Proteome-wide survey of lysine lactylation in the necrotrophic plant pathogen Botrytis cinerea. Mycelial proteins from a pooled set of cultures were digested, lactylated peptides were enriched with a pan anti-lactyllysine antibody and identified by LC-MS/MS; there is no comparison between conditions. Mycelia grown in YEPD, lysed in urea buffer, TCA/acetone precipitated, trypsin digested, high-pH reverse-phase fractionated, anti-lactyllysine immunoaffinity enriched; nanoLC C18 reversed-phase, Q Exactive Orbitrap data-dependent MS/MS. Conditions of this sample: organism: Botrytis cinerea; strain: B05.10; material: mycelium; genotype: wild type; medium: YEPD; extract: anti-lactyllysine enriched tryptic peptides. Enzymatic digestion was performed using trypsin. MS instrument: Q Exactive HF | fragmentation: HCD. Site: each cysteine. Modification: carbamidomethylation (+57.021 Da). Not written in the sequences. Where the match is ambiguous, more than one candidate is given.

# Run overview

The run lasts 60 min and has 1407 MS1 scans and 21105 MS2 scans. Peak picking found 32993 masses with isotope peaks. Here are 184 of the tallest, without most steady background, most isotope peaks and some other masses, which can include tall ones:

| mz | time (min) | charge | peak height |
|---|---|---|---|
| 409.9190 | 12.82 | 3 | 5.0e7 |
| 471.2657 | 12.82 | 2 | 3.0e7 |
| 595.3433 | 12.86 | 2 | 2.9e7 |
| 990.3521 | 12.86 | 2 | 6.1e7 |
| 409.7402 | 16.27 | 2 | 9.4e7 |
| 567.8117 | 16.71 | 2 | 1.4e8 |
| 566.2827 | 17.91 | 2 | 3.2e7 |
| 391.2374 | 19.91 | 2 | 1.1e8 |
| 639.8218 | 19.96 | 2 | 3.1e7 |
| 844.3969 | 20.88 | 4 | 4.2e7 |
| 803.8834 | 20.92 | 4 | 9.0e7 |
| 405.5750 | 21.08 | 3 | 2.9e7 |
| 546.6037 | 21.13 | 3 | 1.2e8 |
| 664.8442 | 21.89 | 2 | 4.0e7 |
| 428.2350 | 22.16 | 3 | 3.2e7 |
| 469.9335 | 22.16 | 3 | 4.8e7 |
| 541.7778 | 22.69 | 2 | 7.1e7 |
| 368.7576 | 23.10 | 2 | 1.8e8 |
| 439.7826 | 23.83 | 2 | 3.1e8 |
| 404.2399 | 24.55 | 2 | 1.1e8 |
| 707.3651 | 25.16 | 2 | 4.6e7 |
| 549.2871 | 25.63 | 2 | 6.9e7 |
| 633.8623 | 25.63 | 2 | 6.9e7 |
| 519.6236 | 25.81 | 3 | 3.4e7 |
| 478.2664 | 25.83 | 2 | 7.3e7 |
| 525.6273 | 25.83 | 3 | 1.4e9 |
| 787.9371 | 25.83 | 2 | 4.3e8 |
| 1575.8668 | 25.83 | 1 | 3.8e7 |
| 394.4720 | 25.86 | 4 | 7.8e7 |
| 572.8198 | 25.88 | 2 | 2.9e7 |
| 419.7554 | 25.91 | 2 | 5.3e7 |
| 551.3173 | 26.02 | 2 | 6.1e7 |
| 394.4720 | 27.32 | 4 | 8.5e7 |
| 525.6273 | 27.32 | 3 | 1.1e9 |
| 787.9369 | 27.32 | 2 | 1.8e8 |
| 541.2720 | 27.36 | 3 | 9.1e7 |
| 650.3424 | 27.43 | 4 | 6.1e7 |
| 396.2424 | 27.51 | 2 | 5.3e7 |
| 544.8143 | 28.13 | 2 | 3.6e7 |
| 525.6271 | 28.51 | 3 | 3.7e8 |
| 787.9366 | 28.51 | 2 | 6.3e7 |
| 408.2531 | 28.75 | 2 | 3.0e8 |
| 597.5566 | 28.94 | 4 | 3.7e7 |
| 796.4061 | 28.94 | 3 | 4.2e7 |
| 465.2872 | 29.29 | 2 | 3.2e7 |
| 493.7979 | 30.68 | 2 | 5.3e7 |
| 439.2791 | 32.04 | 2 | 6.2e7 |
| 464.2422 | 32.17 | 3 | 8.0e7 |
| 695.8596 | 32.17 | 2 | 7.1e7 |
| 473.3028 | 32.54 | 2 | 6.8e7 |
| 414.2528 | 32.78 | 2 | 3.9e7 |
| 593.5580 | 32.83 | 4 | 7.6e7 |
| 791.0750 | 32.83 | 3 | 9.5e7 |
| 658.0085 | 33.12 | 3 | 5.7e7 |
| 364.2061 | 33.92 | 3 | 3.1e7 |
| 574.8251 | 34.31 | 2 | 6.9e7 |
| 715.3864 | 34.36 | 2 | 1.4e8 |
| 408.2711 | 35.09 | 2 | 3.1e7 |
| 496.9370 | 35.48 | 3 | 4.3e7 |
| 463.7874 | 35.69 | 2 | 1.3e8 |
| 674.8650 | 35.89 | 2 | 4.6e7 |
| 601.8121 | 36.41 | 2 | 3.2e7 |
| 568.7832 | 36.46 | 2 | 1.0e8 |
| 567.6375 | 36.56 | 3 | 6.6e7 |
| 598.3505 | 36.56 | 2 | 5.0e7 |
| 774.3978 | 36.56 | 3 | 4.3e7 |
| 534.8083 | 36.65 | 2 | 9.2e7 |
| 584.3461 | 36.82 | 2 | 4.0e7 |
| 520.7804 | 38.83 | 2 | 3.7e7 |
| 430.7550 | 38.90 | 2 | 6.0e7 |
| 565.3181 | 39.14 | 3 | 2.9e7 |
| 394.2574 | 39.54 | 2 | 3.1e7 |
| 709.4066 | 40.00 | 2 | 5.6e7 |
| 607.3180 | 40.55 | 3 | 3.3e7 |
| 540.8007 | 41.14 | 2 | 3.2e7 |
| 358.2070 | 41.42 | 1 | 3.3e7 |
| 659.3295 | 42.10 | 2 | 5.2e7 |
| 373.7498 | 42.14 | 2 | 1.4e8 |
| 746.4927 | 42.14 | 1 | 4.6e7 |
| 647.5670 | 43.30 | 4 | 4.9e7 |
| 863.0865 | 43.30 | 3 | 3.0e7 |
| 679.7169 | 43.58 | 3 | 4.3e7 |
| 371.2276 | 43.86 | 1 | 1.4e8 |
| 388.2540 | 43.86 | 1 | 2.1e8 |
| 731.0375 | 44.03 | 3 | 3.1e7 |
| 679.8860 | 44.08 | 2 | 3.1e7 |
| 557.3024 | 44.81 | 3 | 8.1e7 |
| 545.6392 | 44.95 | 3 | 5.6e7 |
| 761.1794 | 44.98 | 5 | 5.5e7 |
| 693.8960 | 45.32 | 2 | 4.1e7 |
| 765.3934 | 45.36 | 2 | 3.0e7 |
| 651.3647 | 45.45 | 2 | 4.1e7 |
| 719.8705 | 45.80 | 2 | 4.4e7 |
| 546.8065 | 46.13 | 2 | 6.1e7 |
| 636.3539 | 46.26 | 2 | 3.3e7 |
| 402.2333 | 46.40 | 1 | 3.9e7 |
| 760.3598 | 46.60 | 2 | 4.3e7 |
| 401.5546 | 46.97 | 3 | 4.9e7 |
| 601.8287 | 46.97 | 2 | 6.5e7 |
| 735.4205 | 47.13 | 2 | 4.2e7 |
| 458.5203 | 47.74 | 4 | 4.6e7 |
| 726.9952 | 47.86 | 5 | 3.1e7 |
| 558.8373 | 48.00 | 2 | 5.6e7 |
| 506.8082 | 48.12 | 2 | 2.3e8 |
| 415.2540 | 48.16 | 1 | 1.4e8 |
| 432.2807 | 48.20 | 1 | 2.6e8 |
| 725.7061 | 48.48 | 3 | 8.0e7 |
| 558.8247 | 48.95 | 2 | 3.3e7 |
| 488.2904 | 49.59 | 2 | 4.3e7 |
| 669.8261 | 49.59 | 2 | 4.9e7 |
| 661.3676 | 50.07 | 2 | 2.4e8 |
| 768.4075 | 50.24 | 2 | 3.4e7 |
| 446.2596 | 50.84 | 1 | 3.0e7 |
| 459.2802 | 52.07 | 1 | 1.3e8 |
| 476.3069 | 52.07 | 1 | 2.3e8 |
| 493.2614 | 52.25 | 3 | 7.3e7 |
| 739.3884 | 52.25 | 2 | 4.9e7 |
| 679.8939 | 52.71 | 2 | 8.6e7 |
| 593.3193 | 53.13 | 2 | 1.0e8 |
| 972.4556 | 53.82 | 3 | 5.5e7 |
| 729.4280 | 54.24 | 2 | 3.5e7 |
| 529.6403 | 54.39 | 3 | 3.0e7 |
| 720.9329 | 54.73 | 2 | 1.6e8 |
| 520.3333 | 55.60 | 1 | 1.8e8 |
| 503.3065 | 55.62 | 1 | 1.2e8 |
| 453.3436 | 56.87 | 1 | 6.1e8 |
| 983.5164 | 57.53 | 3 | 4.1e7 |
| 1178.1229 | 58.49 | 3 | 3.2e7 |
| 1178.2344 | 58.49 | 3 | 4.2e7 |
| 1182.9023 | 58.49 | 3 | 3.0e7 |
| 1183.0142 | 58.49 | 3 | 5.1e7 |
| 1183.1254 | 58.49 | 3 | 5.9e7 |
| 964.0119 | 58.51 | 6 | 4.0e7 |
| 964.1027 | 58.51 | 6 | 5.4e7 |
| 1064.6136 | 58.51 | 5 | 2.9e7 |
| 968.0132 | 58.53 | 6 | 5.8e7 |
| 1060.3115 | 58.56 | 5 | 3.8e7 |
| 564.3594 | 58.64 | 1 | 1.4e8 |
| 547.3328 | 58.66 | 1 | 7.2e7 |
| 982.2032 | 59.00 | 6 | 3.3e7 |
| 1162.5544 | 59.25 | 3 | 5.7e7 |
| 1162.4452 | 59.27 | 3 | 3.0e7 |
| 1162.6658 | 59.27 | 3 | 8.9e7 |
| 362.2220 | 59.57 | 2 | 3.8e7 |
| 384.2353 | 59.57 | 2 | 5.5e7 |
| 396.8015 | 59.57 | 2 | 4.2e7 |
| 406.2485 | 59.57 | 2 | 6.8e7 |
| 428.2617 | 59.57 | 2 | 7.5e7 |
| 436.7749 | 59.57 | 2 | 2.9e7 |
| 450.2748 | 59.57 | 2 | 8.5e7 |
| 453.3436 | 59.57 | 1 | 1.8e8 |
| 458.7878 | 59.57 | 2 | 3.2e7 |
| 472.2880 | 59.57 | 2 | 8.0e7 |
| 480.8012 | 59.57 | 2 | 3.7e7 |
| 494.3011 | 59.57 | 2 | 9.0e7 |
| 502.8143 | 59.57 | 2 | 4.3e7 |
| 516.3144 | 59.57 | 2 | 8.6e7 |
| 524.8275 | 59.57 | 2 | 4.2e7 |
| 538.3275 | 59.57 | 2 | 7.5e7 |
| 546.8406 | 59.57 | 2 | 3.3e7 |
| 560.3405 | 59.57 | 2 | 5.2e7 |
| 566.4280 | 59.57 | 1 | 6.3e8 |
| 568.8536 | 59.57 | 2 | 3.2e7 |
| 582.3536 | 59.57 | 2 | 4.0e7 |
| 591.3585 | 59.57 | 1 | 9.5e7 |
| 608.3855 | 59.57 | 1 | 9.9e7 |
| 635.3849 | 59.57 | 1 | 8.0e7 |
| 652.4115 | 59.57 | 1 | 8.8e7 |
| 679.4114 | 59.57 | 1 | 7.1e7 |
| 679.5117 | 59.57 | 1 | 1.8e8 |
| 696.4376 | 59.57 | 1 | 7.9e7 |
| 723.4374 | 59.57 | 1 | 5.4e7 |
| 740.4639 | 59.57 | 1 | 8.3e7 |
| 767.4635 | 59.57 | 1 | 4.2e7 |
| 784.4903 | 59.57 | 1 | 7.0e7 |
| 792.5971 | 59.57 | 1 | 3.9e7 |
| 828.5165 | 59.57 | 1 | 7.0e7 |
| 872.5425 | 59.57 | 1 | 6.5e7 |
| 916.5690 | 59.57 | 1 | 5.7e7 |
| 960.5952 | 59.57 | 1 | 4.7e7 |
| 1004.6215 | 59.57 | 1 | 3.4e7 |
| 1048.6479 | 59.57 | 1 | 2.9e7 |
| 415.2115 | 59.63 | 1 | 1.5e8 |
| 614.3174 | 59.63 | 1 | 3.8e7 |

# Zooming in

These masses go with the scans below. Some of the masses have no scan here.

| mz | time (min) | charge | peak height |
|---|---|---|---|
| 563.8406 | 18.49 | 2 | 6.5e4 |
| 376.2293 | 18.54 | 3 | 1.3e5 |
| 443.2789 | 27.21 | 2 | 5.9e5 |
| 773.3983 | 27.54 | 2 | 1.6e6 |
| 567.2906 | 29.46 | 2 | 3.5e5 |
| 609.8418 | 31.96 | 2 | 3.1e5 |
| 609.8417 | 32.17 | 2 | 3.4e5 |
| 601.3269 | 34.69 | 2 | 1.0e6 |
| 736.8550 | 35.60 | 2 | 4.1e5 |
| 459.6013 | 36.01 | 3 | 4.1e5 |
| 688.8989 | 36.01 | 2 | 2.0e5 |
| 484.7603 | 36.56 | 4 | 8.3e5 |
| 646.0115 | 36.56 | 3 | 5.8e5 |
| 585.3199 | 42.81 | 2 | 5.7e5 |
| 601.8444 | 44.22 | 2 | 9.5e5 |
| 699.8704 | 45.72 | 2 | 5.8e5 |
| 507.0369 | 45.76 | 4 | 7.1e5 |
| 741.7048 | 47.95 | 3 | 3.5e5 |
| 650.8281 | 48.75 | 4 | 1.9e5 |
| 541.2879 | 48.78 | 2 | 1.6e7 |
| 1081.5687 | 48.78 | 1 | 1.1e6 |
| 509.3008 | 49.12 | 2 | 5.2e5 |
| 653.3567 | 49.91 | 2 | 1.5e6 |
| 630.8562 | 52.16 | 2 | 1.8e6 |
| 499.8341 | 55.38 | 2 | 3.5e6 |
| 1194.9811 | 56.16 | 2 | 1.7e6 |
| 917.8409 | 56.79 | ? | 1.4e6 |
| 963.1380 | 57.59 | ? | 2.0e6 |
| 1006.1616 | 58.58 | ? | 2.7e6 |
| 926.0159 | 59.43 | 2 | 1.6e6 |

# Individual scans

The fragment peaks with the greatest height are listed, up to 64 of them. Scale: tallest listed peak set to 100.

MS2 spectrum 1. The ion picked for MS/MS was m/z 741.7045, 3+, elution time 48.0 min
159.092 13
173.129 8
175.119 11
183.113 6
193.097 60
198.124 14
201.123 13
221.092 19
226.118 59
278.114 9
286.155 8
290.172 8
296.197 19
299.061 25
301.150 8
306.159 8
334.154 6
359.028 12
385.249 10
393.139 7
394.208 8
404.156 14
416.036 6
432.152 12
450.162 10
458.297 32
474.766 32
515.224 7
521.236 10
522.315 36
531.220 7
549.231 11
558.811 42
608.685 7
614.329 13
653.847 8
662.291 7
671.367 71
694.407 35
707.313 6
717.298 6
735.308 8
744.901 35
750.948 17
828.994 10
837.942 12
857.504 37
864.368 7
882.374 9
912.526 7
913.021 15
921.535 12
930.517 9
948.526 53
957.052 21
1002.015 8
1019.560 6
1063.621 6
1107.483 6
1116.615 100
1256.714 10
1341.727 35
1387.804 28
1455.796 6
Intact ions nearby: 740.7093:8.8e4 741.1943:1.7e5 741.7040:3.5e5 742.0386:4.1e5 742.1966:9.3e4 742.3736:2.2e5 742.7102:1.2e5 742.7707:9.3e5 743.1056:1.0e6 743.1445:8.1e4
Explained peaks: 175.119 is y1 +R; 522.315 is y4 +HPL; 948.526 is y7 +PK(hib)D; 474.766 is y7(2+); 1019.560 is y8 +A; 1116.615 is y9 +P; 558.811 is y9(2+); 1341.727 is y11 +PQ; 671.367 is y11(2+); 744.901 is y12(2+) +F; 837.942 is y13(2+) +W; 1002.015 is y17(2+); 221.092 is b2 +GY; 278.114 is b3 +G; 450.162 is b5 +GD; 549.231 is b6 +V; 735.308 is b7 +W; 882.374 is b8 +F; 1107.483 is b10 +PQ; 930.517 is y7-H2O; 614.329 is y10-NH3(2+); 432.152 is b5-H2O; 531.220 is b6-H2O; 717.298 is b7-H2O; 864.368 is b8-H2O; 193.097 is a2; 521.236 is a6; 707.313 is a7; 198.124 is internal-PQ-CO; 226.118 is internal-PQ; 286.155 is internal-VW; 306.159 is internal-WF-CO; 334.154 is internal-WF; 393.139 is internal-YGGD; 394.208 is internal-PQPA; 159.092 is Imm-W
Possible peptides:
1. GYGGDVWFPQPAPK(hib)DHPLR (high, 90%)

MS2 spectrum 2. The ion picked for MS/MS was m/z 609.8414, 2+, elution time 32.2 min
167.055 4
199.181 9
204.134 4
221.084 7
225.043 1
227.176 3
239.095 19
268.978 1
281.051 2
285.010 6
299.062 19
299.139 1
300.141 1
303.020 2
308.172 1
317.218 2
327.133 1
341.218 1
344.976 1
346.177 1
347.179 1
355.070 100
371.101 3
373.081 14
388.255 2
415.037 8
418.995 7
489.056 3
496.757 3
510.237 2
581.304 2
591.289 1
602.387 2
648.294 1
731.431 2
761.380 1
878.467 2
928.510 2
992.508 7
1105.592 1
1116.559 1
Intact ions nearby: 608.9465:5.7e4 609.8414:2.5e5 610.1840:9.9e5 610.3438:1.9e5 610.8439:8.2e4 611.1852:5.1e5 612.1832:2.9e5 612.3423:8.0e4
Explained peaks: 204.134 is y2 +GK; 317.218 is y3 +L; 388.255 is y4 +A; 602.387 is y5 +K(hib); 731.431 is y6 +E; 878.467 is y7 +M(ox); 992.508 is y8 +N; 496.757 is y8(2+); 1105.592 is y9 +L; 227.176 is b2 +LL; 341.218 is b3 +N; 928.510 is y8-CH4SO; 199.181 is a2
Possible peptides:
1. LLNM(ox)EK(hib)ALGK (low, 40%)

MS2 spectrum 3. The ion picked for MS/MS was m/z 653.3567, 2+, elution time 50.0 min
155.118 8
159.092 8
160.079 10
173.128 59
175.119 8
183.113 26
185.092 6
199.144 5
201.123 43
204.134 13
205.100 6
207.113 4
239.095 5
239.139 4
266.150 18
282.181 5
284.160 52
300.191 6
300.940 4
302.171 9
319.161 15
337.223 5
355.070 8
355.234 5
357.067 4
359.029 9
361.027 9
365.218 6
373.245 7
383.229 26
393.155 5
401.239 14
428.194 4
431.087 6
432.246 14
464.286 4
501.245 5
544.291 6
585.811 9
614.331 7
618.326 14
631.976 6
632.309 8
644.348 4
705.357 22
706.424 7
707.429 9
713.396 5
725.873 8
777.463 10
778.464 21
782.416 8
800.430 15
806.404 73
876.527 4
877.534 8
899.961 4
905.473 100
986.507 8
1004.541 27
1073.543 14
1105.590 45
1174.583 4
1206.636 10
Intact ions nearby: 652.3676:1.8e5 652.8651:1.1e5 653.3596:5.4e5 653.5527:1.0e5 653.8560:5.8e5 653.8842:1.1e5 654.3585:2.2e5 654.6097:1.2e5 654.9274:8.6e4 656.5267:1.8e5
Explained peaks: 204.134 is y2 +GK; 319.161 is y3 +D; 432.246 is y4 +L; 618.326 is y5 +W; 705.357 is y6 +S; 806.404 is y7 +T; 905.473 is y8 +V; 1004.541 is y9 +V; 1105.590 is y10 +T; 1206.636 is y11 +T; 201.123 is b2 +VT; 302.171 is b3 +T; 401.239 is b4 +V; 544.291 is y10-H2O(2+); 183.113 is b2-H2O; 284.160 is b3-H2O; 383.229 is b4-H2O; 173.128 is a2; 373.245 is a4; 644.348 is precursor-H2O(2+); 199.144 is internal-VV; 282.181 is internal-TVV-H2O; 300.191 is internal-TVV; 159.092 is Imm-W
Possible peptides:
1. VTTVVTSWLDGK (very high, 99%)

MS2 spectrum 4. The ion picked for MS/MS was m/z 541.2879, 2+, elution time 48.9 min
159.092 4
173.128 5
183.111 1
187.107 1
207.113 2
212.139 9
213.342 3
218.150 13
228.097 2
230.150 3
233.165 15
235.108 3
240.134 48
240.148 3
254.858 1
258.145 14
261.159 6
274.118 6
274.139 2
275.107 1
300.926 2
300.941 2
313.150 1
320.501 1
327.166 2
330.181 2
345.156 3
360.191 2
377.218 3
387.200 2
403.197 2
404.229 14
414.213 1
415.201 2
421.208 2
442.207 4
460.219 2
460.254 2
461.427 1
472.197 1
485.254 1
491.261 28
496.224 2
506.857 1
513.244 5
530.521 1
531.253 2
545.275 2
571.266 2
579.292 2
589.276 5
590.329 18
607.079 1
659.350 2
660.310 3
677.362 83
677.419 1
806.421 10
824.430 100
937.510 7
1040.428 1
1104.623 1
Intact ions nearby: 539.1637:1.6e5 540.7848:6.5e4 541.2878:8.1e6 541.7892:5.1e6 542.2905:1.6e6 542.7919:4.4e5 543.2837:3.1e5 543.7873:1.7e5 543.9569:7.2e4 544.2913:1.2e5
Explained peaks: 218.150 is y2 +AK; 404.229 is y3 +W; 491.261 is y4 +S; 590.329 is y5 +V; 677.362 is y6 +S; 824.430 is y7 +F; 937.510 is y8 +I; 258.145 is b3 +GSI; 659.350 is y6-H2O; 330.181 is y6-H2O(2+); 806.421 is y7-H2O; 460.254 is y8-H2O(2+); 240.134 is b3-H2O; 387.200 is b4-H2O; 230.150 is a3; 187.107 is internal-SV; 207.113 is internal-FS-CO; 233.165 is internal-IF-CO; 235.108 is internal-FS; 261.159 is internal-IF; 274.118 is internal-SW; 274.139 is internal-SVS; 345.156 is internal-SWA; 421.208 is internal-FSVS; 460.219 is internal-SVSW; 159.092 is Imm-W
Possible peptides:
1. GSIFSVSWAK (very high, 99%)

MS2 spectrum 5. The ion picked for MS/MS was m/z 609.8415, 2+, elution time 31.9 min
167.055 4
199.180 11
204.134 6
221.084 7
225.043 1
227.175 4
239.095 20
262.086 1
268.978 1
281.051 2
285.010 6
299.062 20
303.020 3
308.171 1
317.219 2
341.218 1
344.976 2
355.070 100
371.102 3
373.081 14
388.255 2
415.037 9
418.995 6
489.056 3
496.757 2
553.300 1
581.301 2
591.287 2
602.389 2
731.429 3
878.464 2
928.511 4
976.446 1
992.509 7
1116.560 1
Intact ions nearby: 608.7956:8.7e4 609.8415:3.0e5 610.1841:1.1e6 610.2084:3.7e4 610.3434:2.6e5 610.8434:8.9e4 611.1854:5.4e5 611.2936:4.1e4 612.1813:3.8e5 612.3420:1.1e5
Explained peaks: 204.134 is y2 +GK; 317.219 is y3 +L; 388.255 is y4 +A; 602.389 is y5 +K(hib); 731.429 is y6 +E; 878.464 is y7 +M(ox); 992.509 is y8 +N; 496.757 is y8(2+); 553.300 is y9(2+) +L; 227.175 is b2 +LL; 341.218 is b3 +N; 928.511 is y8-CH4SO; 199.180 is a2
Possible peptides:
1. LLNM(ox)EK(hib)ALGK (high, 90%)

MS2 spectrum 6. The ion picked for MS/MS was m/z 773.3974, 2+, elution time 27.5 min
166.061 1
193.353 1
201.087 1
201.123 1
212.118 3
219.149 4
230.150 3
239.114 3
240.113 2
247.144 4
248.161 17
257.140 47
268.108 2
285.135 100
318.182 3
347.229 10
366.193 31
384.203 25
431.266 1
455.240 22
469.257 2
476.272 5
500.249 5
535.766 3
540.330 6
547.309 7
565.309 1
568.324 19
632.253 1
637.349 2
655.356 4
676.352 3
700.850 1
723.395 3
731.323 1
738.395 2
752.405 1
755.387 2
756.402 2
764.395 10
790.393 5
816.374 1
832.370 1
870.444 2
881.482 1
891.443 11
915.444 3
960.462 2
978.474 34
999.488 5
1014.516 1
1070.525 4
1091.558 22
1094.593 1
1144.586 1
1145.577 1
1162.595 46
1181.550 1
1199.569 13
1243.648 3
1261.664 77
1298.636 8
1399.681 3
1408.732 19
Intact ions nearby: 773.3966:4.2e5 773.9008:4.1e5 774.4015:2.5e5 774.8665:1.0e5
Explained peaks: 248.161 is y2 +TK; 347.229 is y3 +V; 476.272 is y4 +E; 547.309 is y5 +A; 676.352 is y6 +E; 790.393 is y7 +N; 891.443 is y8 +T; 978.474 is y9 +S; 1091.558 is y10 +L; 1162.595 is y11 +A; 1261.664 is y12 +V; 1408.732 is y13 +F; 285.135 is b2 +HF; 384.203 is b3 +V; 455.240 is b4 +A; 568.324 is b5 +L; 655.356 is b6 +S; 756.402 is b7 +T; 870.444 is b8 +N; 999.488 is b9 +E; 500.249 is b9(2+); 1070.525 is b10 +A; 535.766 is b10(2+); 1199.569 is b11 +E; 1298.636 is b12 +V; 1399.681 is b13 +T; 230.150 is y2-H2O; 960.462 is y9-H2O; 1144.586 is y11-H2O; 1145.577 is y11-NH3; 1243.648 is y12-H2O; 366.193 is b3-H2O; 637.349 is b6-H2O; 738.395 is b7-H2O; 1181.550 is b11-H2O; 257.140 is a2; 540.330 is a5; 764.395 is precursor-H2O(2+); 201.087 is internal-EA; 201.123 is internal-LS; 219.149 is internal-FV-CO; 247.144 is internal-FV; 318.182 is internal-FVA; 431.266 is internal-FVAL
Possible peptides:
1. HFVALSTNEAEVTK (very high, 99%)

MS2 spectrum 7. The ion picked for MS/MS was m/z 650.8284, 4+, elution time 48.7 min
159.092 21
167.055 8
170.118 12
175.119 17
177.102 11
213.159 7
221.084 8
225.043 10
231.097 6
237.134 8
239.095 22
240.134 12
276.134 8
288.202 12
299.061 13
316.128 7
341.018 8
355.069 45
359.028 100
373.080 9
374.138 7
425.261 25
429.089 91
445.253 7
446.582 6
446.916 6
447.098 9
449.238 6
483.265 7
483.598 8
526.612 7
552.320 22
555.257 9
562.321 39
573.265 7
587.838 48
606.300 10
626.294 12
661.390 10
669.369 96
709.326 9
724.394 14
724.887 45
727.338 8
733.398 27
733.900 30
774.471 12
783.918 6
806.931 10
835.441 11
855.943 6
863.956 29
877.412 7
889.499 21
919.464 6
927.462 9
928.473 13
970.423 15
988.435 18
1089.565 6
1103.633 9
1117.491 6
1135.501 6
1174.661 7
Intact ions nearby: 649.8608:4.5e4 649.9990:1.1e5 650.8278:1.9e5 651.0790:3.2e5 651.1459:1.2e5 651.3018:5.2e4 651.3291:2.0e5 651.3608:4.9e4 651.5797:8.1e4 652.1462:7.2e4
Explained peaks: 175.119 is y1 +R; 288.202 is y2 +I; 425.261 is y3 +H; 562.321 is y4 +H; 661.390 is y5 +V; 774.471 is y6 +L; 889.499 is y7 +D; 445.253 is y7(2+); 1103.633 is y8 +K(hib); 552.320 is y8(2+); 1174.661 is y9 +A; 587.838 is y9(2+); 669.369 is y10(2+) +Y; 446.582 is y10(3+); 733.398 is y11(2+) +Q; 806.931 is y12(2+) +F; 835.441 is y13(2+) +G; 863.956 is y14(2+) +G; 928.473 is y15(2+) +E; 573.265 is b4; 988.435 is b9; 1135.501 is b10 +F; 724.394 is y11-H2O(2+); 724.887 is y11-NH3(2+); 919.464 is y15-H2O(2+); 240.134 is b2-H2O; 555.257 is b4-H2O; 626.294 is b5-H2O; 727.338 is b6-H2O; 970.423 is b9-H2O; 1117.491 is b10-H2O; 213.159 is internal-LV; 231.097 is internal-TE; 237.134 is internal-VH; 276.134 is internal-FQ; 316.128 is internal-WE; 449.238 is internal-YAK(hib); 159.092 is Imm-W; 446.916 is y10(3+) iso1; 733.900 is y11(2+) iso1
Possible peptides:
1. EKWEATEGGFQYAK(hib)DLVHHIR (high, 90%)

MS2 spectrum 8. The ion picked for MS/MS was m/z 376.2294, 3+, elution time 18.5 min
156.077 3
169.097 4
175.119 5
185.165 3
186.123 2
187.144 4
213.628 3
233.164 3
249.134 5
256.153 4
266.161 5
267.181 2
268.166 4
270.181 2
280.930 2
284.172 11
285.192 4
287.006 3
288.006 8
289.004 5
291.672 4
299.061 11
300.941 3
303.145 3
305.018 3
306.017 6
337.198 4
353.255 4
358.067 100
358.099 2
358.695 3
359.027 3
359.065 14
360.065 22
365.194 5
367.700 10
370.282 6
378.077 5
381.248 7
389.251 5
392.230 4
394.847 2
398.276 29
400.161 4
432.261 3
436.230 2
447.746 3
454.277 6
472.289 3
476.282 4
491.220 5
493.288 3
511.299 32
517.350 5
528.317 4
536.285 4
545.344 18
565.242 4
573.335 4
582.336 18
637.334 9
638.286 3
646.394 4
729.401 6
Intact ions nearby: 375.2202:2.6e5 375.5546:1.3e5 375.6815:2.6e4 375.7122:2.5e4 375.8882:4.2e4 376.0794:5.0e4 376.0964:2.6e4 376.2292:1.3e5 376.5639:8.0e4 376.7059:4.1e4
Explained peaks: 284.172 is y2 +HK; 454.277 is y4 +GL; 511.299 is y5 +G; 256.153 is y5(2+); 582.336 is y6 +A; 291.672 is y6(2+); 729.401 is y7 +F; 186.123 is b2 +KG; 285.192 is b3 +V; 398.276 is b4 +I; 545.344 is b5 +F; 266.161 is y2-H2O; 169.097 is b2-NH3; 267.181 is b3-H2O; 268.166 is b3-NH3; 381.248 is b4-NH3; 528.317 is b5-NH3; 370.282 is a4; 517.350 is a5; 270.181 is internal-GVI; 365.194 is internal-GGLH
Possible peptides:
1. KGVIFAGGLHK (very high, 99%)

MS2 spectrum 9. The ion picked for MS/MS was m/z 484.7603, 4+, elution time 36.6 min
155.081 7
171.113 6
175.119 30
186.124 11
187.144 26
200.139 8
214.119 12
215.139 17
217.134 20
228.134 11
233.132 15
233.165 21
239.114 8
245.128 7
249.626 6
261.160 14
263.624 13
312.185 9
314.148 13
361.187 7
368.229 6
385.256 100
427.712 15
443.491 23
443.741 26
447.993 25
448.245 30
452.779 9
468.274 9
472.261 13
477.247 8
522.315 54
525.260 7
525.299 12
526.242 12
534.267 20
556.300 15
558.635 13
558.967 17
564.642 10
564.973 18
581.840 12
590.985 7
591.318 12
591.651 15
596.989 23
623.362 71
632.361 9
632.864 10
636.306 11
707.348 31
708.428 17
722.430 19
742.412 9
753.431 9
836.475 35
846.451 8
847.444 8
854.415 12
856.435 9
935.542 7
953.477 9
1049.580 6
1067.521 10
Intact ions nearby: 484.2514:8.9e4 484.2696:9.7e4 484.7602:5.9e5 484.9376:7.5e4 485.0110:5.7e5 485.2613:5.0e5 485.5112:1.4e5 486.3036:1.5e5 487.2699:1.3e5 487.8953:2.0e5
Explained peaks: 175.119 is y1 +R; 385.256 is y3 +PI; 522.315 is y4 +H; 623.362 is y5 +T; 312.185 is y5(2+); 722.430 is y6 +V; 836.475 is y7 +N; 935.542 is y8 +V; 468.274 is y8(2+); 1049.580 is y9 +N; 525.299 is y9(2+); 581.840 is y10(2+) +L; 632.361 is y11(2+) +T; 846.451 is y15(2+); 564.642 is y15(3+); 596.989 is y16(3+) +P; 447.993 is y16(4+); 245.128 is b2 +FP; 368.229 is y3-NH3; 217.134 is a2; 155.081 is internal-PG; 186.124 is internal-NV-CO; 187.144 is internal-TL-CO; 200.139 is internal-LN-CO; 214.119 is internal-NV; 215.139 is internal-TL; 228.134 is internal-LN; 239.114 is internal-HT; 526.242 is internal-PGSFH; 448.245 is y16(4+) iso1; 564.973 is y15(3+) iso1; 632.864 is y11(2+) iso1
Possible peptides:
1. FPGSFHTLNVNVTHPIR (very high, 99%)

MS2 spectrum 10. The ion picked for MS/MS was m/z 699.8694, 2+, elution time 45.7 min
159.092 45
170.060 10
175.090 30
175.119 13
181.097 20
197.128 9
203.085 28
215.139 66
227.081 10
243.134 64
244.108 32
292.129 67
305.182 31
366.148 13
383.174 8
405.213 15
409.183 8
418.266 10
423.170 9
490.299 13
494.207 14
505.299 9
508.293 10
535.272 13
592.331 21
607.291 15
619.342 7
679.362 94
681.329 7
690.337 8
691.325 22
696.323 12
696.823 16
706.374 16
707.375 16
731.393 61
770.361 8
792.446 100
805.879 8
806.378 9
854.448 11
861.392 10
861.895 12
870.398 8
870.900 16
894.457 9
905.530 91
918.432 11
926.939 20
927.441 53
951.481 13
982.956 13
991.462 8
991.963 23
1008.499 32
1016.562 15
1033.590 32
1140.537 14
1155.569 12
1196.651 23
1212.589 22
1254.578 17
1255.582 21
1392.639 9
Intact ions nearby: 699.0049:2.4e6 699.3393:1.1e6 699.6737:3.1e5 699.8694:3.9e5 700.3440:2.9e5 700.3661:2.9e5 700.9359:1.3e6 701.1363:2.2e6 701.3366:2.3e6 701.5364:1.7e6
Explained peaks: 305.182 is y3 +GTK; 418.266 is y4 +I; 505.299 is y5 +S; 592.331 is y6 +S; 679.362 is y7 +S; 792.446 is y8 +I; 905.530 is y9 +L; 1033.590 is y10 +Q; 1196.651 is y11 +Y; 203.085 is b2 +AM; 366.148 is b3 +Y; 494.207 is b4 +Q; 607.291 is b5 +L; 1016.562 is y10-NH3; 508.293 is y10-H2O(2+); 175.090 is a2; 405.213 is internal-YQL; 423.170 is internal-MYQ
Possible peptides:
1. AMYQLISSSIGTK (very high, 99%)
Another precursor seems to contribute: WGFGGYPVTETGK, 2+, precursor 699.84. Ions: 244.108 is b2; 535.272 is y5; 731.393 is y7; 894.457 is y8; 951.481 is y9; 1008.499 is y10; 1155.569 is y11; 1212.589 is y12

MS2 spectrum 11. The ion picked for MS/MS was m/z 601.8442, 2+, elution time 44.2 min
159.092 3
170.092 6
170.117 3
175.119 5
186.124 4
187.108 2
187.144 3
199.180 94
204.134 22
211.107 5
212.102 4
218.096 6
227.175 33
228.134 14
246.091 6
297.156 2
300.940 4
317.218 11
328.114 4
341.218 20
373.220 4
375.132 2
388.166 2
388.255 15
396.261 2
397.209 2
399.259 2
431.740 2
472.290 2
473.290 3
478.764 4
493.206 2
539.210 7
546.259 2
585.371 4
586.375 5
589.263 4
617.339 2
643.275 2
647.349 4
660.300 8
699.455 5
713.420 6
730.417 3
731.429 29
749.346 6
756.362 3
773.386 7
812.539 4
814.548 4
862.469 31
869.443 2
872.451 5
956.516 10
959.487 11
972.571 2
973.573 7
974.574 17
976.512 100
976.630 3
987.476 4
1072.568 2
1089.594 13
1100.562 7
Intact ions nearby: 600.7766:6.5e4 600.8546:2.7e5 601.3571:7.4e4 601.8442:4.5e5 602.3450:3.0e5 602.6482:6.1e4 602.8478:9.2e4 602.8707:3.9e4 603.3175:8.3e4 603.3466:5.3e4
Compared with scan 5, the neutral mass is about 15.99 Da lighter. Recurring here: that scan's b2, b3, y2, y3, y4 and y6. Moved by the same mass: that scan's y7 to 862.469, y8 to 976.512.
Explained peaks: 204.134 is y2 +GK; 317.218 is y3 +L; 388.255 is y4 +A; 731.429 is y6 +EK(hib); 862.469 is y7 +M; 431.740 is y7(2+); 976.512 is y8 +N; 1089.594 is y9 +L; 227.175 is b2 +LL; 341.218 is b3 +N; 186.124 is y2-H2O; 187.108 is y2-NH3; 713.420 is y6-H2O; 959.487 is y8-NH3; 1072.568 is y9-NH3; 869.443 is b7-NH3; 199.180 is a2; 218.096 is internal-NM-CO; 228.134 is internal-LN; 246.091 is internal-NM; 375.132 is internal-NME; 399.259 is internal-K(hib)AL; 546.259 is internal-MEK(hib)A; 589.263 is internal-NMEK(hib)
Possible peptides:
1. LLNMEK(hib)ALGK (high, 90%)

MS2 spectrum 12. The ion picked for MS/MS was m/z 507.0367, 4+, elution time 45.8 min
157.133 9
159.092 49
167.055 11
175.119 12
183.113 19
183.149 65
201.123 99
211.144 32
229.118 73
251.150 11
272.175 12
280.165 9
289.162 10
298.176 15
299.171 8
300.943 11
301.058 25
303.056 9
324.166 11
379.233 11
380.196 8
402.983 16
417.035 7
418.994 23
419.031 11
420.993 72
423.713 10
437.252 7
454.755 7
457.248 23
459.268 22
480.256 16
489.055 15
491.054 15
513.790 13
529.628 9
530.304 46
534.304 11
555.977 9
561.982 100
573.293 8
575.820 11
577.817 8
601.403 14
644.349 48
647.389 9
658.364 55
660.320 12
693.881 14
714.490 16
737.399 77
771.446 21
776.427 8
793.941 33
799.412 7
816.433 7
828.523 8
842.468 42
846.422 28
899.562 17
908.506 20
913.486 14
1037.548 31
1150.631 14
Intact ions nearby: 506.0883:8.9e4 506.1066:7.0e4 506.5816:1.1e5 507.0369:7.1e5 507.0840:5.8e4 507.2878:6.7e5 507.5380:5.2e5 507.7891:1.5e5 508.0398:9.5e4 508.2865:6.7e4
Explained peaks: 175.119 is y1 +R; 289.162 is y2 +N; 459.268 is y4 +GI; 530.304 is y5 +A; 658.364 is y6 +Q; 771.446 is y7 +I; 908.506 is y8 +H; 454.755 is y8(2+); 1037.548 is y9 +E; 1150.631 is y10 +I; 575.820 is y10(2+); 644.349 is y11(2+) +H; 693.881 is y12(2+) +V; 737.399 is y13(2+) +S; 793.941 is y14(2+) +L; 529.628 is y14(3+); 842.468 is y15(2+) +P; 561.982 is y15(3+); 229.118 is b2 +ID; 201.123 is a2; 183.149 is internal-IP-CO; 211.144 is internal-IP; 251.150 is internal-HI; 280.165 is internal-PLS-H2O; 298.176 is internal-PLS; 324.166 is internal-SVH; 380.196 is internal-HIE; 437.252 is internal-LSVH; 534.304 is internal-PLSVH; 647.389 is internal-PLSVHI
Possible peptides:
1. IDIPLSVHIEHIQAGINR (very high, 99%)

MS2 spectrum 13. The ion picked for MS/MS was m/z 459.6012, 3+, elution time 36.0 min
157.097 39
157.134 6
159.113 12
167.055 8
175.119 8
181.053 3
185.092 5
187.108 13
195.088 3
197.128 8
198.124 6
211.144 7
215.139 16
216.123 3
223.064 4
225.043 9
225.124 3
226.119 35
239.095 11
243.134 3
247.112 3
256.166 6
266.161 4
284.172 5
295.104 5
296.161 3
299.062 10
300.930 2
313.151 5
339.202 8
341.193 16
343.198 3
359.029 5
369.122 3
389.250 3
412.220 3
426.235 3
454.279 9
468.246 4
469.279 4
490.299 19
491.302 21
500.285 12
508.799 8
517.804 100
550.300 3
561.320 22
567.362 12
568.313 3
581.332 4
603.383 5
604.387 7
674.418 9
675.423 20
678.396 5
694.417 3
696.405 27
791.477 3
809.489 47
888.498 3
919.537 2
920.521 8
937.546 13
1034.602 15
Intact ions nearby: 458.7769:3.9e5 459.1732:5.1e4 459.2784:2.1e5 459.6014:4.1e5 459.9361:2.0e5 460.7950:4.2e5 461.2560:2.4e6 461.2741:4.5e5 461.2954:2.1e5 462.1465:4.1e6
Explained peaks: 284.172 is y2 +HK; 341.193 is y3 +G; 454.279 is y4 +I; 567.362 is y5 +L; 696.405 is y6 +E; 809.489 is y7 +I; 937.546 is y8 +Q; 469.279 is y8(2+); 1034.602 is y9 +P; 517.804 is y9(2+); 561.320 is y10(2+) +S; 157.097 is b2 +GV; 256.166 is b3 +V; 343.198 is b4 +S; 568.313 is b6 +PQ; 266.161 is y2-H2O; 678.396 is y6-H2O; 791.477 is y7-H2O; 919.537 is y8-H2O; 920.521 is y8-NH3; 508.799 is y9-H2O(2+); 550.300 is b6-H2O; 159.113 is internal-VS-CO; 185.092 is internal-SP; 187.108 is internal-VS; 195.088 is internal-GH; 198.124 is internal-PQ-CO; 226.119 is internal-PQ; 313.151 is internal-SPQ; 339.202 is internal-PQI; 412.220 is internal-VSPQ; 426.235 is internal-SPQI; 468.246 is internal-PQIE; 581.332 is internal-PQIEL; 694.417 is internal-PQIELI
Possible peptides:
1. GVVSPQIELIGHK (very high, 99%)
Another precursor seems to contribute: EIAITTLR, 2+, precursor 458.78. Ions: 175.119 is y1; 243.134 is b2; 389.250 is y3; 490.299 is y4; 603.383 is y5; 674.418 is y6

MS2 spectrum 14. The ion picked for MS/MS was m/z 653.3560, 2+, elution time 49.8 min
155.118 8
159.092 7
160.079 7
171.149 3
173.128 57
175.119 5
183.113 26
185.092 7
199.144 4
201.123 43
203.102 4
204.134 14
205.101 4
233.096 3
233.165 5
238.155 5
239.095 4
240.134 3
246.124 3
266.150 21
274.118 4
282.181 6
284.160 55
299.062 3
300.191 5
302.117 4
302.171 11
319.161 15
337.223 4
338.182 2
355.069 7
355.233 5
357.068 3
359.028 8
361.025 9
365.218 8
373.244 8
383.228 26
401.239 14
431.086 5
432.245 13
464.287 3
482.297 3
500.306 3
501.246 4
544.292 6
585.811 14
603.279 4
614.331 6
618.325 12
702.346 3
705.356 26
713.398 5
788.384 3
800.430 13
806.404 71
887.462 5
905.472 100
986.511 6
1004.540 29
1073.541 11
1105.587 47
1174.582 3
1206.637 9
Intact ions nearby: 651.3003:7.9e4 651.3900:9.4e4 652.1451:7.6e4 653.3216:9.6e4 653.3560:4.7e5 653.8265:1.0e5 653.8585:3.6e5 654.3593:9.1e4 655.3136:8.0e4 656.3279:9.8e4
The same precursor as scan 3 and at about the same time. Shared peaks include scan 3's y4, y5, y6, y7, y8, y9, y10 and y11.
Explained peaks: 204.134 is y2 +GK; 319.161 is y3 +D; 432.245 is y4 +L; 618.325 is y5 +W; 705.356 is y6 +S; 806.404 is y7 +T; 905.472 is y8 +V; 1004.540 is y9 +V; 1105.587 is y10 +T; 1206.637 is y11 +T; 201.123 is b2 +VT; 302.171 is b3 +T; 401.239 is b4 +V; 500.306 is b5 +V; 887.462 is y8-H2O; 544.292 is y10-H2O(2+); 183.113 is b2-H2O; 284.160 is b3-H2O; 383.228 is b4-H2O; 482.297 is b5-H2O; 173.128 is a2; 373.244 is a4; 171.149 is internal-VV-CO; 185.092 is internal-TT-H2O; 199.144 is internal-VV; 203.102 is internal-TT; 246.124 is internal-SW-CO; 274.118 is internal-SW; 282.181 is internal-TVV-H2O; 300.191 is internal-TVV; 159.092 is Imm-W
Possible peptides:
1. VTTVVTSWLDGK (very high, 99%)

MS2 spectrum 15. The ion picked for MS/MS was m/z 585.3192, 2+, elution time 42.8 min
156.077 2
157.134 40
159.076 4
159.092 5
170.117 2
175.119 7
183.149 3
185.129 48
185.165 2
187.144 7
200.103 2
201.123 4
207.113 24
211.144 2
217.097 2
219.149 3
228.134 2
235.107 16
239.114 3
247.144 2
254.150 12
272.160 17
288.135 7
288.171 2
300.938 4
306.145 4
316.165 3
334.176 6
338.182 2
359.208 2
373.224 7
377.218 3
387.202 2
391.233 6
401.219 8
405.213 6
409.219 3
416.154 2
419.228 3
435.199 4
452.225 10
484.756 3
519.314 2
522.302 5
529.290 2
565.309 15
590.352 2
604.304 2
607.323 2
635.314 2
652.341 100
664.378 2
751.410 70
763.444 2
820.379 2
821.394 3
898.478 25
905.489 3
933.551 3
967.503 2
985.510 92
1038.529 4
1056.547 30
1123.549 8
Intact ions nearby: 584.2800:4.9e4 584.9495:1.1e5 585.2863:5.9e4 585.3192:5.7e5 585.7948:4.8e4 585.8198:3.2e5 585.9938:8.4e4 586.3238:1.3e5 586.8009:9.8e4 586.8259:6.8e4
Explained peaks: 175.119 is y1 +R; 338.182 is y2 +Y; 452.225 is y3 +N; 565.309 is y4 +I; 652.341 is y5 +S; 751.410 is y6 +V; 898.478 is y7 +F; 985.510 is y8 +S; 1056.547 is y9 +A; 185.129 is b2 +IA; 272.160 is b3 +S; 419.228 is b4 +F; 435.199 is y3-NH3; 635.314 is y5-NH3; 967.503 is y8-H2O; 1038.529 is y9-H2O; 254.150 is b3-H2O; 401.219 is b4-H2O; 157.134 is a2; 391.233 is a4; 159.076 is internal-AS; 201.123 is internal-SI; 207.113 is internal-SF-CO; 217.097 is internal-SF-H2O; 219.149 is internal-FV-CO; 228.134 is internal-IN; 235.107 is internal-SF; 247.144 is internal-FV; 288.135 is internal-ASF-H2O; 306.145 is internal-ASF; 316.165 is internal-SFV-H2O; 334.176 is internal-SFV; 405.213 is internal-ASFV
Possible peptides:
1. IASFVSINYR (very high, 99%)

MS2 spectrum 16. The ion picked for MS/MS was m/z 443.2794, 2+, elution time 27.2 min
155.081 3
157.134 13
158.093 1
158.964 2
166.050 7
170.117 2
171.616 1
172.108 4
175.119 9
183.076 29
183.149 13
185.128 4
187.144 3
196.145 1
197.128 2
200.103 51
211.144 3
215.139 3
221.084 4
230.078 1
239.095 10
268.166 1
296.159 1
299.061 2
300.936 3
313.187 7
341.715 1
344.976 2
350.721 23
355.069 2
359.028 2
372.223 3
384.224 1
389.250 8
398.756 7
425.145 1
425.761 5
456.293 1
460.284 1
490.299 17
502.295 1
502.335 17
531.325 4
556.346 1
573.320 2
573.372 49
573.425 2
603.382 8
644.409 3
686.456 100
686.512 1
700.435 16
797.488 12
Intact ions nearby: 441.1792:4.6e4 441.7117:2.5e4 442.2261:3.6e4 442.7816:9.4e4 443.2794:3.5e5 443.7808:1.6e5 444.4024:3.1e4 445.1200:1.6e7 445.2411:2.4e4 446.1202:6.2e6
Explained peaks: 175.119 is y1 +R; 389.250 is y2 +K(hib); 502.335 is y3 +L; 573.372 is y4 +A; 686.456 is y5 +L; 200.103 is b2 +AQ; 313.187 is b3 +L; 384.224 is b4 +A; 158.093 is y1-NH3; 372.223 is y2-NH3; 556.346 is y4-NH3; 797.488 is y6-NH3; 183.076 is b2-NH3; 296.159 is b3-NH3; 172.108 is a2; 157.134 is internal-LA-CO; 185.128 is internal-LA
Possible peptides:
1. AQLALK(hib)R (high, 90%)

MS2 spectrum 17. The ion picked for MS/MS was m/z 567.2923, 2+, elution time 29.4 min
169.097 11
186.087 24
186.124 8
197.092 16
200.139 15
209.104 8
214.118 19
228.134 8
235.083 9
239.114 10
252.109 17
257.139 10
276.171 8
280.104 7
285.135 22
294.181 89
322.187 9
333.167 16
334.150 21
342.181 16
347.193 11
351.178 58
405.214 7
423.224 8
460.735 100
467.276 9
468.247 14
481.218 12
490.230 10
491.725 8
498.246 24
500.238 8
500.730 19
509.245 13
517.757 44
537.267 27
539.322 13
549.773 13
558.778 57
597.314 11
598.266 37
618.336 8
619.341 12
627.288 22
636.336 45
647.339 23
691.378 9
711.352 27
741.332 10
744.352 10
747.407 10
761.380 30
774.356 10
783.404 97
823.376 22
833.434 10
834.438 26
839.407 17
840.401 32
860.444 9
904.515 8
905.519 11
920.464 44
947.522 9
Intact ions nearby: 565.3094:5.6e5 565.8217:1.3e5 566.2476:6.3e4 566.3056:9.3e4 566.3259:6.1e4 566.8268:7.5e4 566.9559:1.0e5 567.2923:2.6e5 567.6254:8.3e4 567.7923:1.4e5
Explained peaks: 294.181 is y2 +FK; 423.224 is y3 +E; 537.267 is y4 +N; 636.336 is y5 +V; 783.404 is y6 +F; 920.464 is y7 +H; 460.735 is y7(2+); 517.757 is y8(2+) +N; 214.118 is b2 +VN; 351.178 is b3 +H; 498.246 is b4 +F; 597.314 is b5 +V; 711.352 is b6 +N; 840.401 is b7 +E; 276.171 is y2-H2O; 405.214 is y3-H2O; 509.245 is y8-NH3(2+); 197.092 is b2-NH3; 333.167 is b3-H2O; 334.150 is b3-NH3; 481.218 is b4-NH3; 823.376 is b7-NH3; 186.124 is a2; 558.778 is precursor-NH3(2+); 252.109 is internal-NH; 257.139 is internal-HF-CO; 285.135 is internal-HF; 490.230 is internal-FVNE
Possible peptides:
1. VNHFVNEFK (very high, 99%)

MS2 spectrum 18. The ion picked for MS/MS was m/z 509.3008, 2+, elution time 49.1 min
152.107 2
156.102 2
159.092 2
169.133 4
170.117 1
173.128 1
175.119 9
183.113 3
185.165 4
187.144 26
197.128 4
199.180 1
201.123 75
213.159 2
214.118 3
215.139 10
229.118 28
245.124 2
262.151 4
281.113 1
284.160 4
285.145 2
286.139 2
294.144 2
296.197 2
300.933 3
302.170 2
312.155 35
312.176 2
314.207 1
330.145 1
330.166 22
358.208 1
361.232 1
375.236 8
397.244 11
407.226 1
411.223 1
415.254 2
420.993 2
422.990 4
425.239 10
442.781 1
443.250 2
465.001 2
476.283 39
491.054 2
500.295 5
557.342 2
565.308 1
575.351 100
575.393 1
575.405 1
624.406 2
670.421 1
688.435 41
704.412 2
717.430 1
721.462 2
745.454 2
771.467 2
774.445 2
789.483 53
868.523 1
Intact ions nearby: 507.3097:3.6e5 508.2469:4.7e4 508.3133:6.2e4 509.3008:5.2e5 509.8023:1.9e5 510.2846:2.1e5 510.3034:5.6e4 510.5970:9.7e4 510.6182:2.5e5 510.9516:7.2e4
Explained peaks: 175.119 is y1 +R; 262.151 is y2 +S; 375.236 is y3 +L; 476.283 is y4 +T; 575.351 is y5 +V; 688.435 is y6 +I; 789.483 is y7 +T; 229.118 is b2 +DL; 330.166 is b3 +T; 443.250 is b4 +I; 245.124 is y2-NH3; 358.208 is y3-NH3; 557.342 is y5-H2O; 670.421 is y6-H2O; 771.467 is y7-H2O; 442.781 is y8-H2O(2+); 312.155 is b3-H2O; 425.239 is b4-H2O; 201.123 is a2; 302.170 is a3; 415.254 is a4; 500.295 is precursor-H2O(2+); 185.165 is internal-IV-CO; 187.144 is internal-LT-CO; 197.128 is internal-LT-H2O; 213.159 is internal-IV; 215.139 is internal-LT; 296.197 is internal-TIV-H2O; 314.207 is internal-TIV
Possible peptides:
1. DLTIVTLSR (very high, 99%)

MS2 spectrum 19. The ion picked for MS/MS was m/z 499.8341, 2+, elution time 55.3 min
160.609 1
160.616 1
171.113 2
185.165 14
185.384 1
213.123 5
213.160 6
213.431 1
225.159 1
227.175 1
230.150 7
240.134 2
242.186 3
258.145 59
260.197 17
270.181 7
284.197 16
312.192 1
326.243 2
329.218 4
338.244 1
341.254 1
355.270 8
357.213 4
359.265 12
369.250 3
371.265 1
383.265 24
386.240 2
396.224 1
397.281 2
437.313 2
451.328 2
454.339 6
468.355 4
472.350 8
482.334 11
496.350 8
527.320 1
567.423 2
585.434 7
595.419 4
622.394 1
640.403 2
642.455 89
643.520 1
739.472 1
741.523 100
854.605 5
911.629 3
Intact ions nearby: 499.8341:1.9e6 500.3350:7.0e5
Explained peaks: 260.197 is y2 +LK; 359.265 is y3 +V; 472.350 is y4 +L; 585.434 is y5 +L; 642.455 is y6 +G; 741.523 is y7 +V; 371.265 is y7(2+); 854.605 is y8 +I; 911.629 is y9 +G; 258.145 is b3 +SGI; 357.213 is b4 +V; 527.320 is b6 +GL; 640.403 is b7 +L; 739.472 is b8 +V; 242.186 is y2-H2O; 341.254 is y3-H2O; 454.339 is y4-H2O; 240.134 is b3-H2O; 396.224 is b5-H2O; 622.394 is b7-H2O; 230.150 is a3; 329.218 is a4; 171.113 is internal-GI; 185.165 is internal-IV-CO; 213.160 is internal-IV; 227.175 is internal-LL; 270.181 is internal-GIV; 284.197 is internal-GLL; 326.243 is internal-LLV; 383.265 is internal-IVGL
Possible peptides:
1. SGIVGLLVLK (very high, 99%)

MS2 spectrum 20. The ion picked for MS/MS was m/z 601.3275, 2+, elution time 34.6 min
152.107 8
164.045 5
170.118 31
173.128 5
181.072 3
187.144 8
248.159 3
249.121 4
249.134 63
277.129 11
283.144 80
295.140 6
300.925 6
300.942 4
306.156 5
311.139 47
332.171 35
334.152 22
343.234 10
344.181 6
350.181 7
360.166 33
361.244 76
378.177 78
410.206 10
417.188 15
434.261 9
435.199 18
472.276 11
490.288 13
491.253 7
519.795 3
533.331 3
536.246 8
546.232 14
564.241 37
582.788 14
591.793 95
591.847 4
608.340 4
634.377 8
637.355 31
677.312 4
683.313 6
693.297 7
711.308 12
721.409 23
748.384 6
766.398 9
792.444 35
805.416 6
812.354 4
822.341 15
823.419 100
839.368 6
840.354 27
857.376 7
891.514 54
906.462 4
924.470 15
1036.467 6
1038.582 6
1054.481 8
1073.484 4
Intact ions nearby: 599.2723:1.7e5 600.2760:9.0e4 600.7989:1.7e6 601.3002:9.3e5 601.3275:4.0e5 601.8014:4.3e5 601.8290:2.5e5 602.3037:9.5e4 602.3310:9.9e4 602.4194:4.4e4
Explained peaks: 248.159 is y2 +TK; 434.261 is y4 +SV; 533.331 is y5 +V; 634.377 is y6 +T; 721.409 is y7 +S; 792.444 is y8 +A; 891.514 is y9 +V; 1038.582 is y10 +F; 519.795 is y10(2+); 311.139 is b2 +YF; 410.206 is b3 +V; 283.144 is a2
Possible peptides:
1. YFVASTVSVTK (very high, 99%)

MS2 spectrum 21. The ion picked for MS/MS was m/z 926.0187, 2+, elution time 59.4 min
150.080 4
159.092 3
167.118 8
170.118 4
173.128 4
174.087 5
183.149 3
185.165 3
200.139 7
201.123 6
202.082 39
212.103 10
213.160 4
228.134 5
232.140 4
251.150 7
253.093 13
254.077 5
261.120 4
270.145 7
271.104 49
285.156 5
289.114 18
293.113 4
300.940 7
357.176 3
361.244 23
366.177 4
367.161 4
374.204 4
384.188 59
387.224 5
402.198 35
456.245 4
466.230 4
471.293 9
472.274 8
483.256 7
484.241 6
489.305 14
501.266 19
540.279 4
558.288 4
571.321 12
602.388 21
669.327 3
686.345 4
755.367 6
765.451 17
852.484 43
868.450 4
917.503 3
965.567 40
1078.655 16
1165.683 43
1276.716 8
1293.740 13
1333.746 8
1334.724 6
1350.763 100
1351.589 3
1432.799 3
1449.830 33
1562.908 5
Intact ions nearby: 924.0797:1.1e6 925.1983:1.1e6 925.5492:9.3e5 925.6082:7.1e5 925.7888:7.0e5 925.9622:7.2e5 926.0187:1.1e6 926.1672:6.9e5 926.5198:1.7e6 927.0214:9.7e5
Explained peaks: 361.244 is y2 +K(hib)K; 489.305 is y3 +Q; 602.388 is y4 +L; 765.451 is y5 +Y; 852.484 is y6 +S; 965.567 is y7 +I; 1078.655 is y8 +I; 1165.683 is y9 +S; 1293.740 is y10 +Q; 1350.763 is y11 +G; 1449.830 is y12 +V; 1562.908 is y13 +L; 202.082 is b2 +NS; 289.114 is b3 +S; 402.198 is b4 +L; 501.266 is b5 +V; 558.288 is b6 +G; 686.345 is b7 +Q; 471.293 is y3-H2O; 472.274 is y3-NH3; 1276.716 is y10-NH3; 1333.746 is y11-NH3; 1432.799 is y12-NH3; 271.104 is b3-H2O; 384.188 is b4-H2O; 483.256 is b5-H2O; 484.241 is b5-NH3; 540.279 is b6-H2O; 669.327 is b7-NH3; 755.367 is b8-H2O; 868.450 is b9-H2O; 174.087 is a2; 261.120 is a3; 374.204 is a4; 917.503 is precursor-NH3(2+); 173.128 is internal-SL-CO; 185.165 is internal-LV-CO; 201.123 is internal-SL; 213.160 is internal-LV; 285.156 is internal-VGQ; 387.224 is internal-SSLV
Possible peptides:
1. NSSLVGQSIISYLQK(hib)K (high, 90%)

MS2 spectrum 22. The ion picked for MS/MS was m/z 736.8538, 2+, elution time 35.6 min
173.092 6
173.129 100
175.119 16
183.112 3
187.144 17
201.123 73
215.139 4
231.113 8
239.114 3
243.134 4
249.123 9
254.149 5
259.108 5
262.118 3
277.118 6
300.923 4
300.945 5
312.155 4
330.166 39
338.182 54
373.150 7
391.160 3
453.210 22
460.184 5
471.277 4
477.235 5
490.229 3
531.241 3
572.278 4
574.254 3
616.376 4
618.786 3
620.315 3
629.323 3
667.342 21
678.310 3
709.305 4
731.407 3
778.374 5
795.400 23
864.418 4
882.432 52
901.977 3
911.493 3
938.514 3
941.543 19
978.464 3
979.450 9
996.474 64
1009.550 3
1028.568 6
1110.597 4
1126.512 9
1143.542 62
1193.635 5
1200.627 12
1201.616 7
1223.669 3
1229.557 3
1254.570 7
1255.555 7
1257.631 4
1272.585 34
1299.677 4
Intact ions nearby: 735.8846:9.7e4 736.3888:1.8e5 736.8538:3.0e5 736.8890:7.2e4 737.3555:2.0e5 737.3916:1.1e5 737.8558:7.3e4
Explained peaks: 175.119 is y1 +R; 338.182 is y2 +Y; 453.210 is y3 +D; 667.342 is y4 +K(hib); 795.400 is y5 +Q; 882.432 is y6 +S; 996.474 is y7 +N; 1143.542 is y8 +F; 572.278 is y8(2+); 1272.585 is y9 +E; 201.123 is b2 +SL; 330.166 is b3 +E; 477.235 is b4 +F; 678.310 is b6 +NS; 778.374 is y5-NH3; 864.418 is y6-H2O; 978.464 is y7-H2O; 979.450 is y7-NH3; 490.229 is y7-NH3(2+); 1126.512 is y8-NH3; 1254.570 is y9-H2O; 1255.555 is y9-NH3; 183.112 is b2-H2O; 312.155 is b3-H2O; 574.254 is b5-NH3; 173.129 is a2; 215.139 is internal-LE-CO; 243.134 is internal-LE; 249.123 is internal-EF-CO; 259.108 is internal-EF-H2O; 262.118 is internal-FN; 277.118 is internal-EF; 373.150 is internal-EFN-H2O; 391.160 is internal-EFN
Possible peptides:
1. SLEFNSQK(hib)DYR (high, 90%)

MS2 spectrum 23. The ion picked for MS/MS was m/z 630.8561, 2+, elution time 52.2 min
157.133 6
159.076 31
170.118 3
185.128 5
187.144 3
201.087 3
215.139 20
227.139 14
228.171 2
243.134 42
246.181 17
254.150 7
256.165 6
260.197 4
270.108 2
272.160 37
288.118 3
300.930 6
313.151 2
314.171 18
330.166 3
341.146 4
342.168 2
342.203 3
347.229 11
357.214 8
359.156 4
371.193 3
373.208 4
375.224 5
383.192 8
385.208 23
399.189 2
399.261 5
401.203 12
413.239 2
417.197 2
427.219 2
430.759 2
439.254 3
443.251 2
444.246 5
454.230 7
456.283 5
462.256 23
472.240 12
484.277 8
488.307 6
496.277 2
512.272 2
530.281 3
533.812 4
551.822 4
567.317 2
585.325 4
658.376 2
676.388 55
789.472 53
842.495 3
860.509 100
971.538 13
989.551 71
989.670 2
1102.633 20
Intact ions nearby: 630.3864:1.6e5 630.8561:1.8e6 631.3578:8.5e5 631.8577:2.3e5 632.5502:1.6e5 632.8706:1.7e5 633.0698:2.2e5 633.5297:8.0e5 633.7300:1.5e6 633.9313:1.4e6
Explained peaks: 260.197 is y2 +IK; 347.229 is y3 +S; 462.256 is y4 +D; 676.388 is y5 +K(hib); 789.472 is y6 +I; 860.509 is y7 +A; 430.759 is y7(2+); 989.551 is y8 +E; 1102.633 is y9 +L; 551.822 is y9(2+); 159.076 is b2 +SA; 272.160 is b3 +L; 401.203 is b4 +E; 472.240 is b5 +A; 585.325 is b6 +I; 444.246 is y4-H2O; 658.376 is y5-H2O; 842.495 is y7-H2O; 971.538 is y8-H2O; 254.150 is b3-H2O; 383.192 is b4-H2O; 454.230 is b5-H2O; 567.317 is b6-H2O; 373.208 is a4; 157.133 is internal-AL-CO; 185.128 is internal-AL; 201.087 is internal-EA; 215.139 is internal-LE-CO; 243.134 is internal-LE; 314.171 is internal-ALE; 330.166 is internal-K(hib)D; 385.208 is internal-ALEA; 399.189 is internal-K(hib)DS-H2O; 399.261 is internal-AIK(hib); 417.197 is internal-K(hib)DS; 443.251 is internal-IK(hib)D; 530.281 is internal-IK(hib)DS
Possible peptides:
1. SALEAIK(hib)DSIK (high, 90%)

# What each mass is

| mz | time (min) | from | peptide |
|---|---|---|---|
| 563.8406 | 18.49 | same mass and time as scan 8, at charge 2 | KGVIFAGGLHK |
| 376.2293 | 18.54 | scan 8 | KGVIFAGGLHK |
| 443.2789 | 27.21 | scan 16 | AQLALK(hib)R |
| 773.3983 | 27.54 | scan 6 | HFVALSTNEAEVTK |
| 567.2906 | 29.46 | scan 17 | VNHFVNEFK |
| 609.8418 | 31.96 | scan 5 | LLNM(ox)EK(hib)ALGK |
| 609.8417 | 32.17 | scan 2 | LLNM(ox)EK(hib)ALGK (only a guess) |
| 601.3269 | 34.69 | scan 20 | YFVASTVSVTK |
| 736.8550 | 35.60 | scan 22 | SLEFNSQK(hib)DYR |
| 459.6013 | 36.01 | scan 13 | GVVSPQIELIGHK |
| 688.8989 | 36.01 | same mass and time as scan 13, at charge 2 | GVVSPQIELIGHK |
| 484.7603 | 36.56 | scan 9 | FPGSFHTLNVNVTHPIR |
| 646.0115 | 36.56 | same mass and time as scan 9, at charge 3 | FPGSFHTLNVNVTHPIR |
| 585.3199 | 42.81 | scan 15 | IASFVSINYR |
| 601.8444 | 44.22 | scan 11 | LLNMEK(hib)ALGK |
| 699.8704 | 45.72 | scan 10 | AMYQLISSSIGTK |
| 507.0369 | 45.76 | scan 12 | IDIPLSVHIEHIQAGINR |
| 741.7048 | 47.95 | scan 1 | GYGGDVWFPQPAPK(hib)DHPLR |
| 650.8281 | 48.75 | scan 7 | EKWEATEGGFQYAK(hib)DLVHHIR |
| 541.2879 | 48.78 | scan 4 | GSIFSVSWAK |
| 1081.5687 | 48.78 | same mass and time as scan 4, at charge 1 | GSIFSVSWAK |
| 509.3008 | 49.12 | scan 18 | DLTIVTLSR |
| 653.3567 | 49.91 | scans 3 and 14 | VTTVVTSWLDGK |
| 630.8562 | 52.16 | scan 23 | SALEAIK(hib)DSIK |
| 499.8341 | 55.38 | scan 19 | SGIVGLLVLK |
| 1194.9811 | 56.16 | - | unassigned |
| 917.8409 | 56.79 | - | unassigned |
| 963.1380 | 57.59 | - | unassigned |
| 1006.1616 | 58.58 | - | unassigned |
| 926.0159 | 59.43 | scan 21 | NSSLVGQSIISYLQK(hib)K |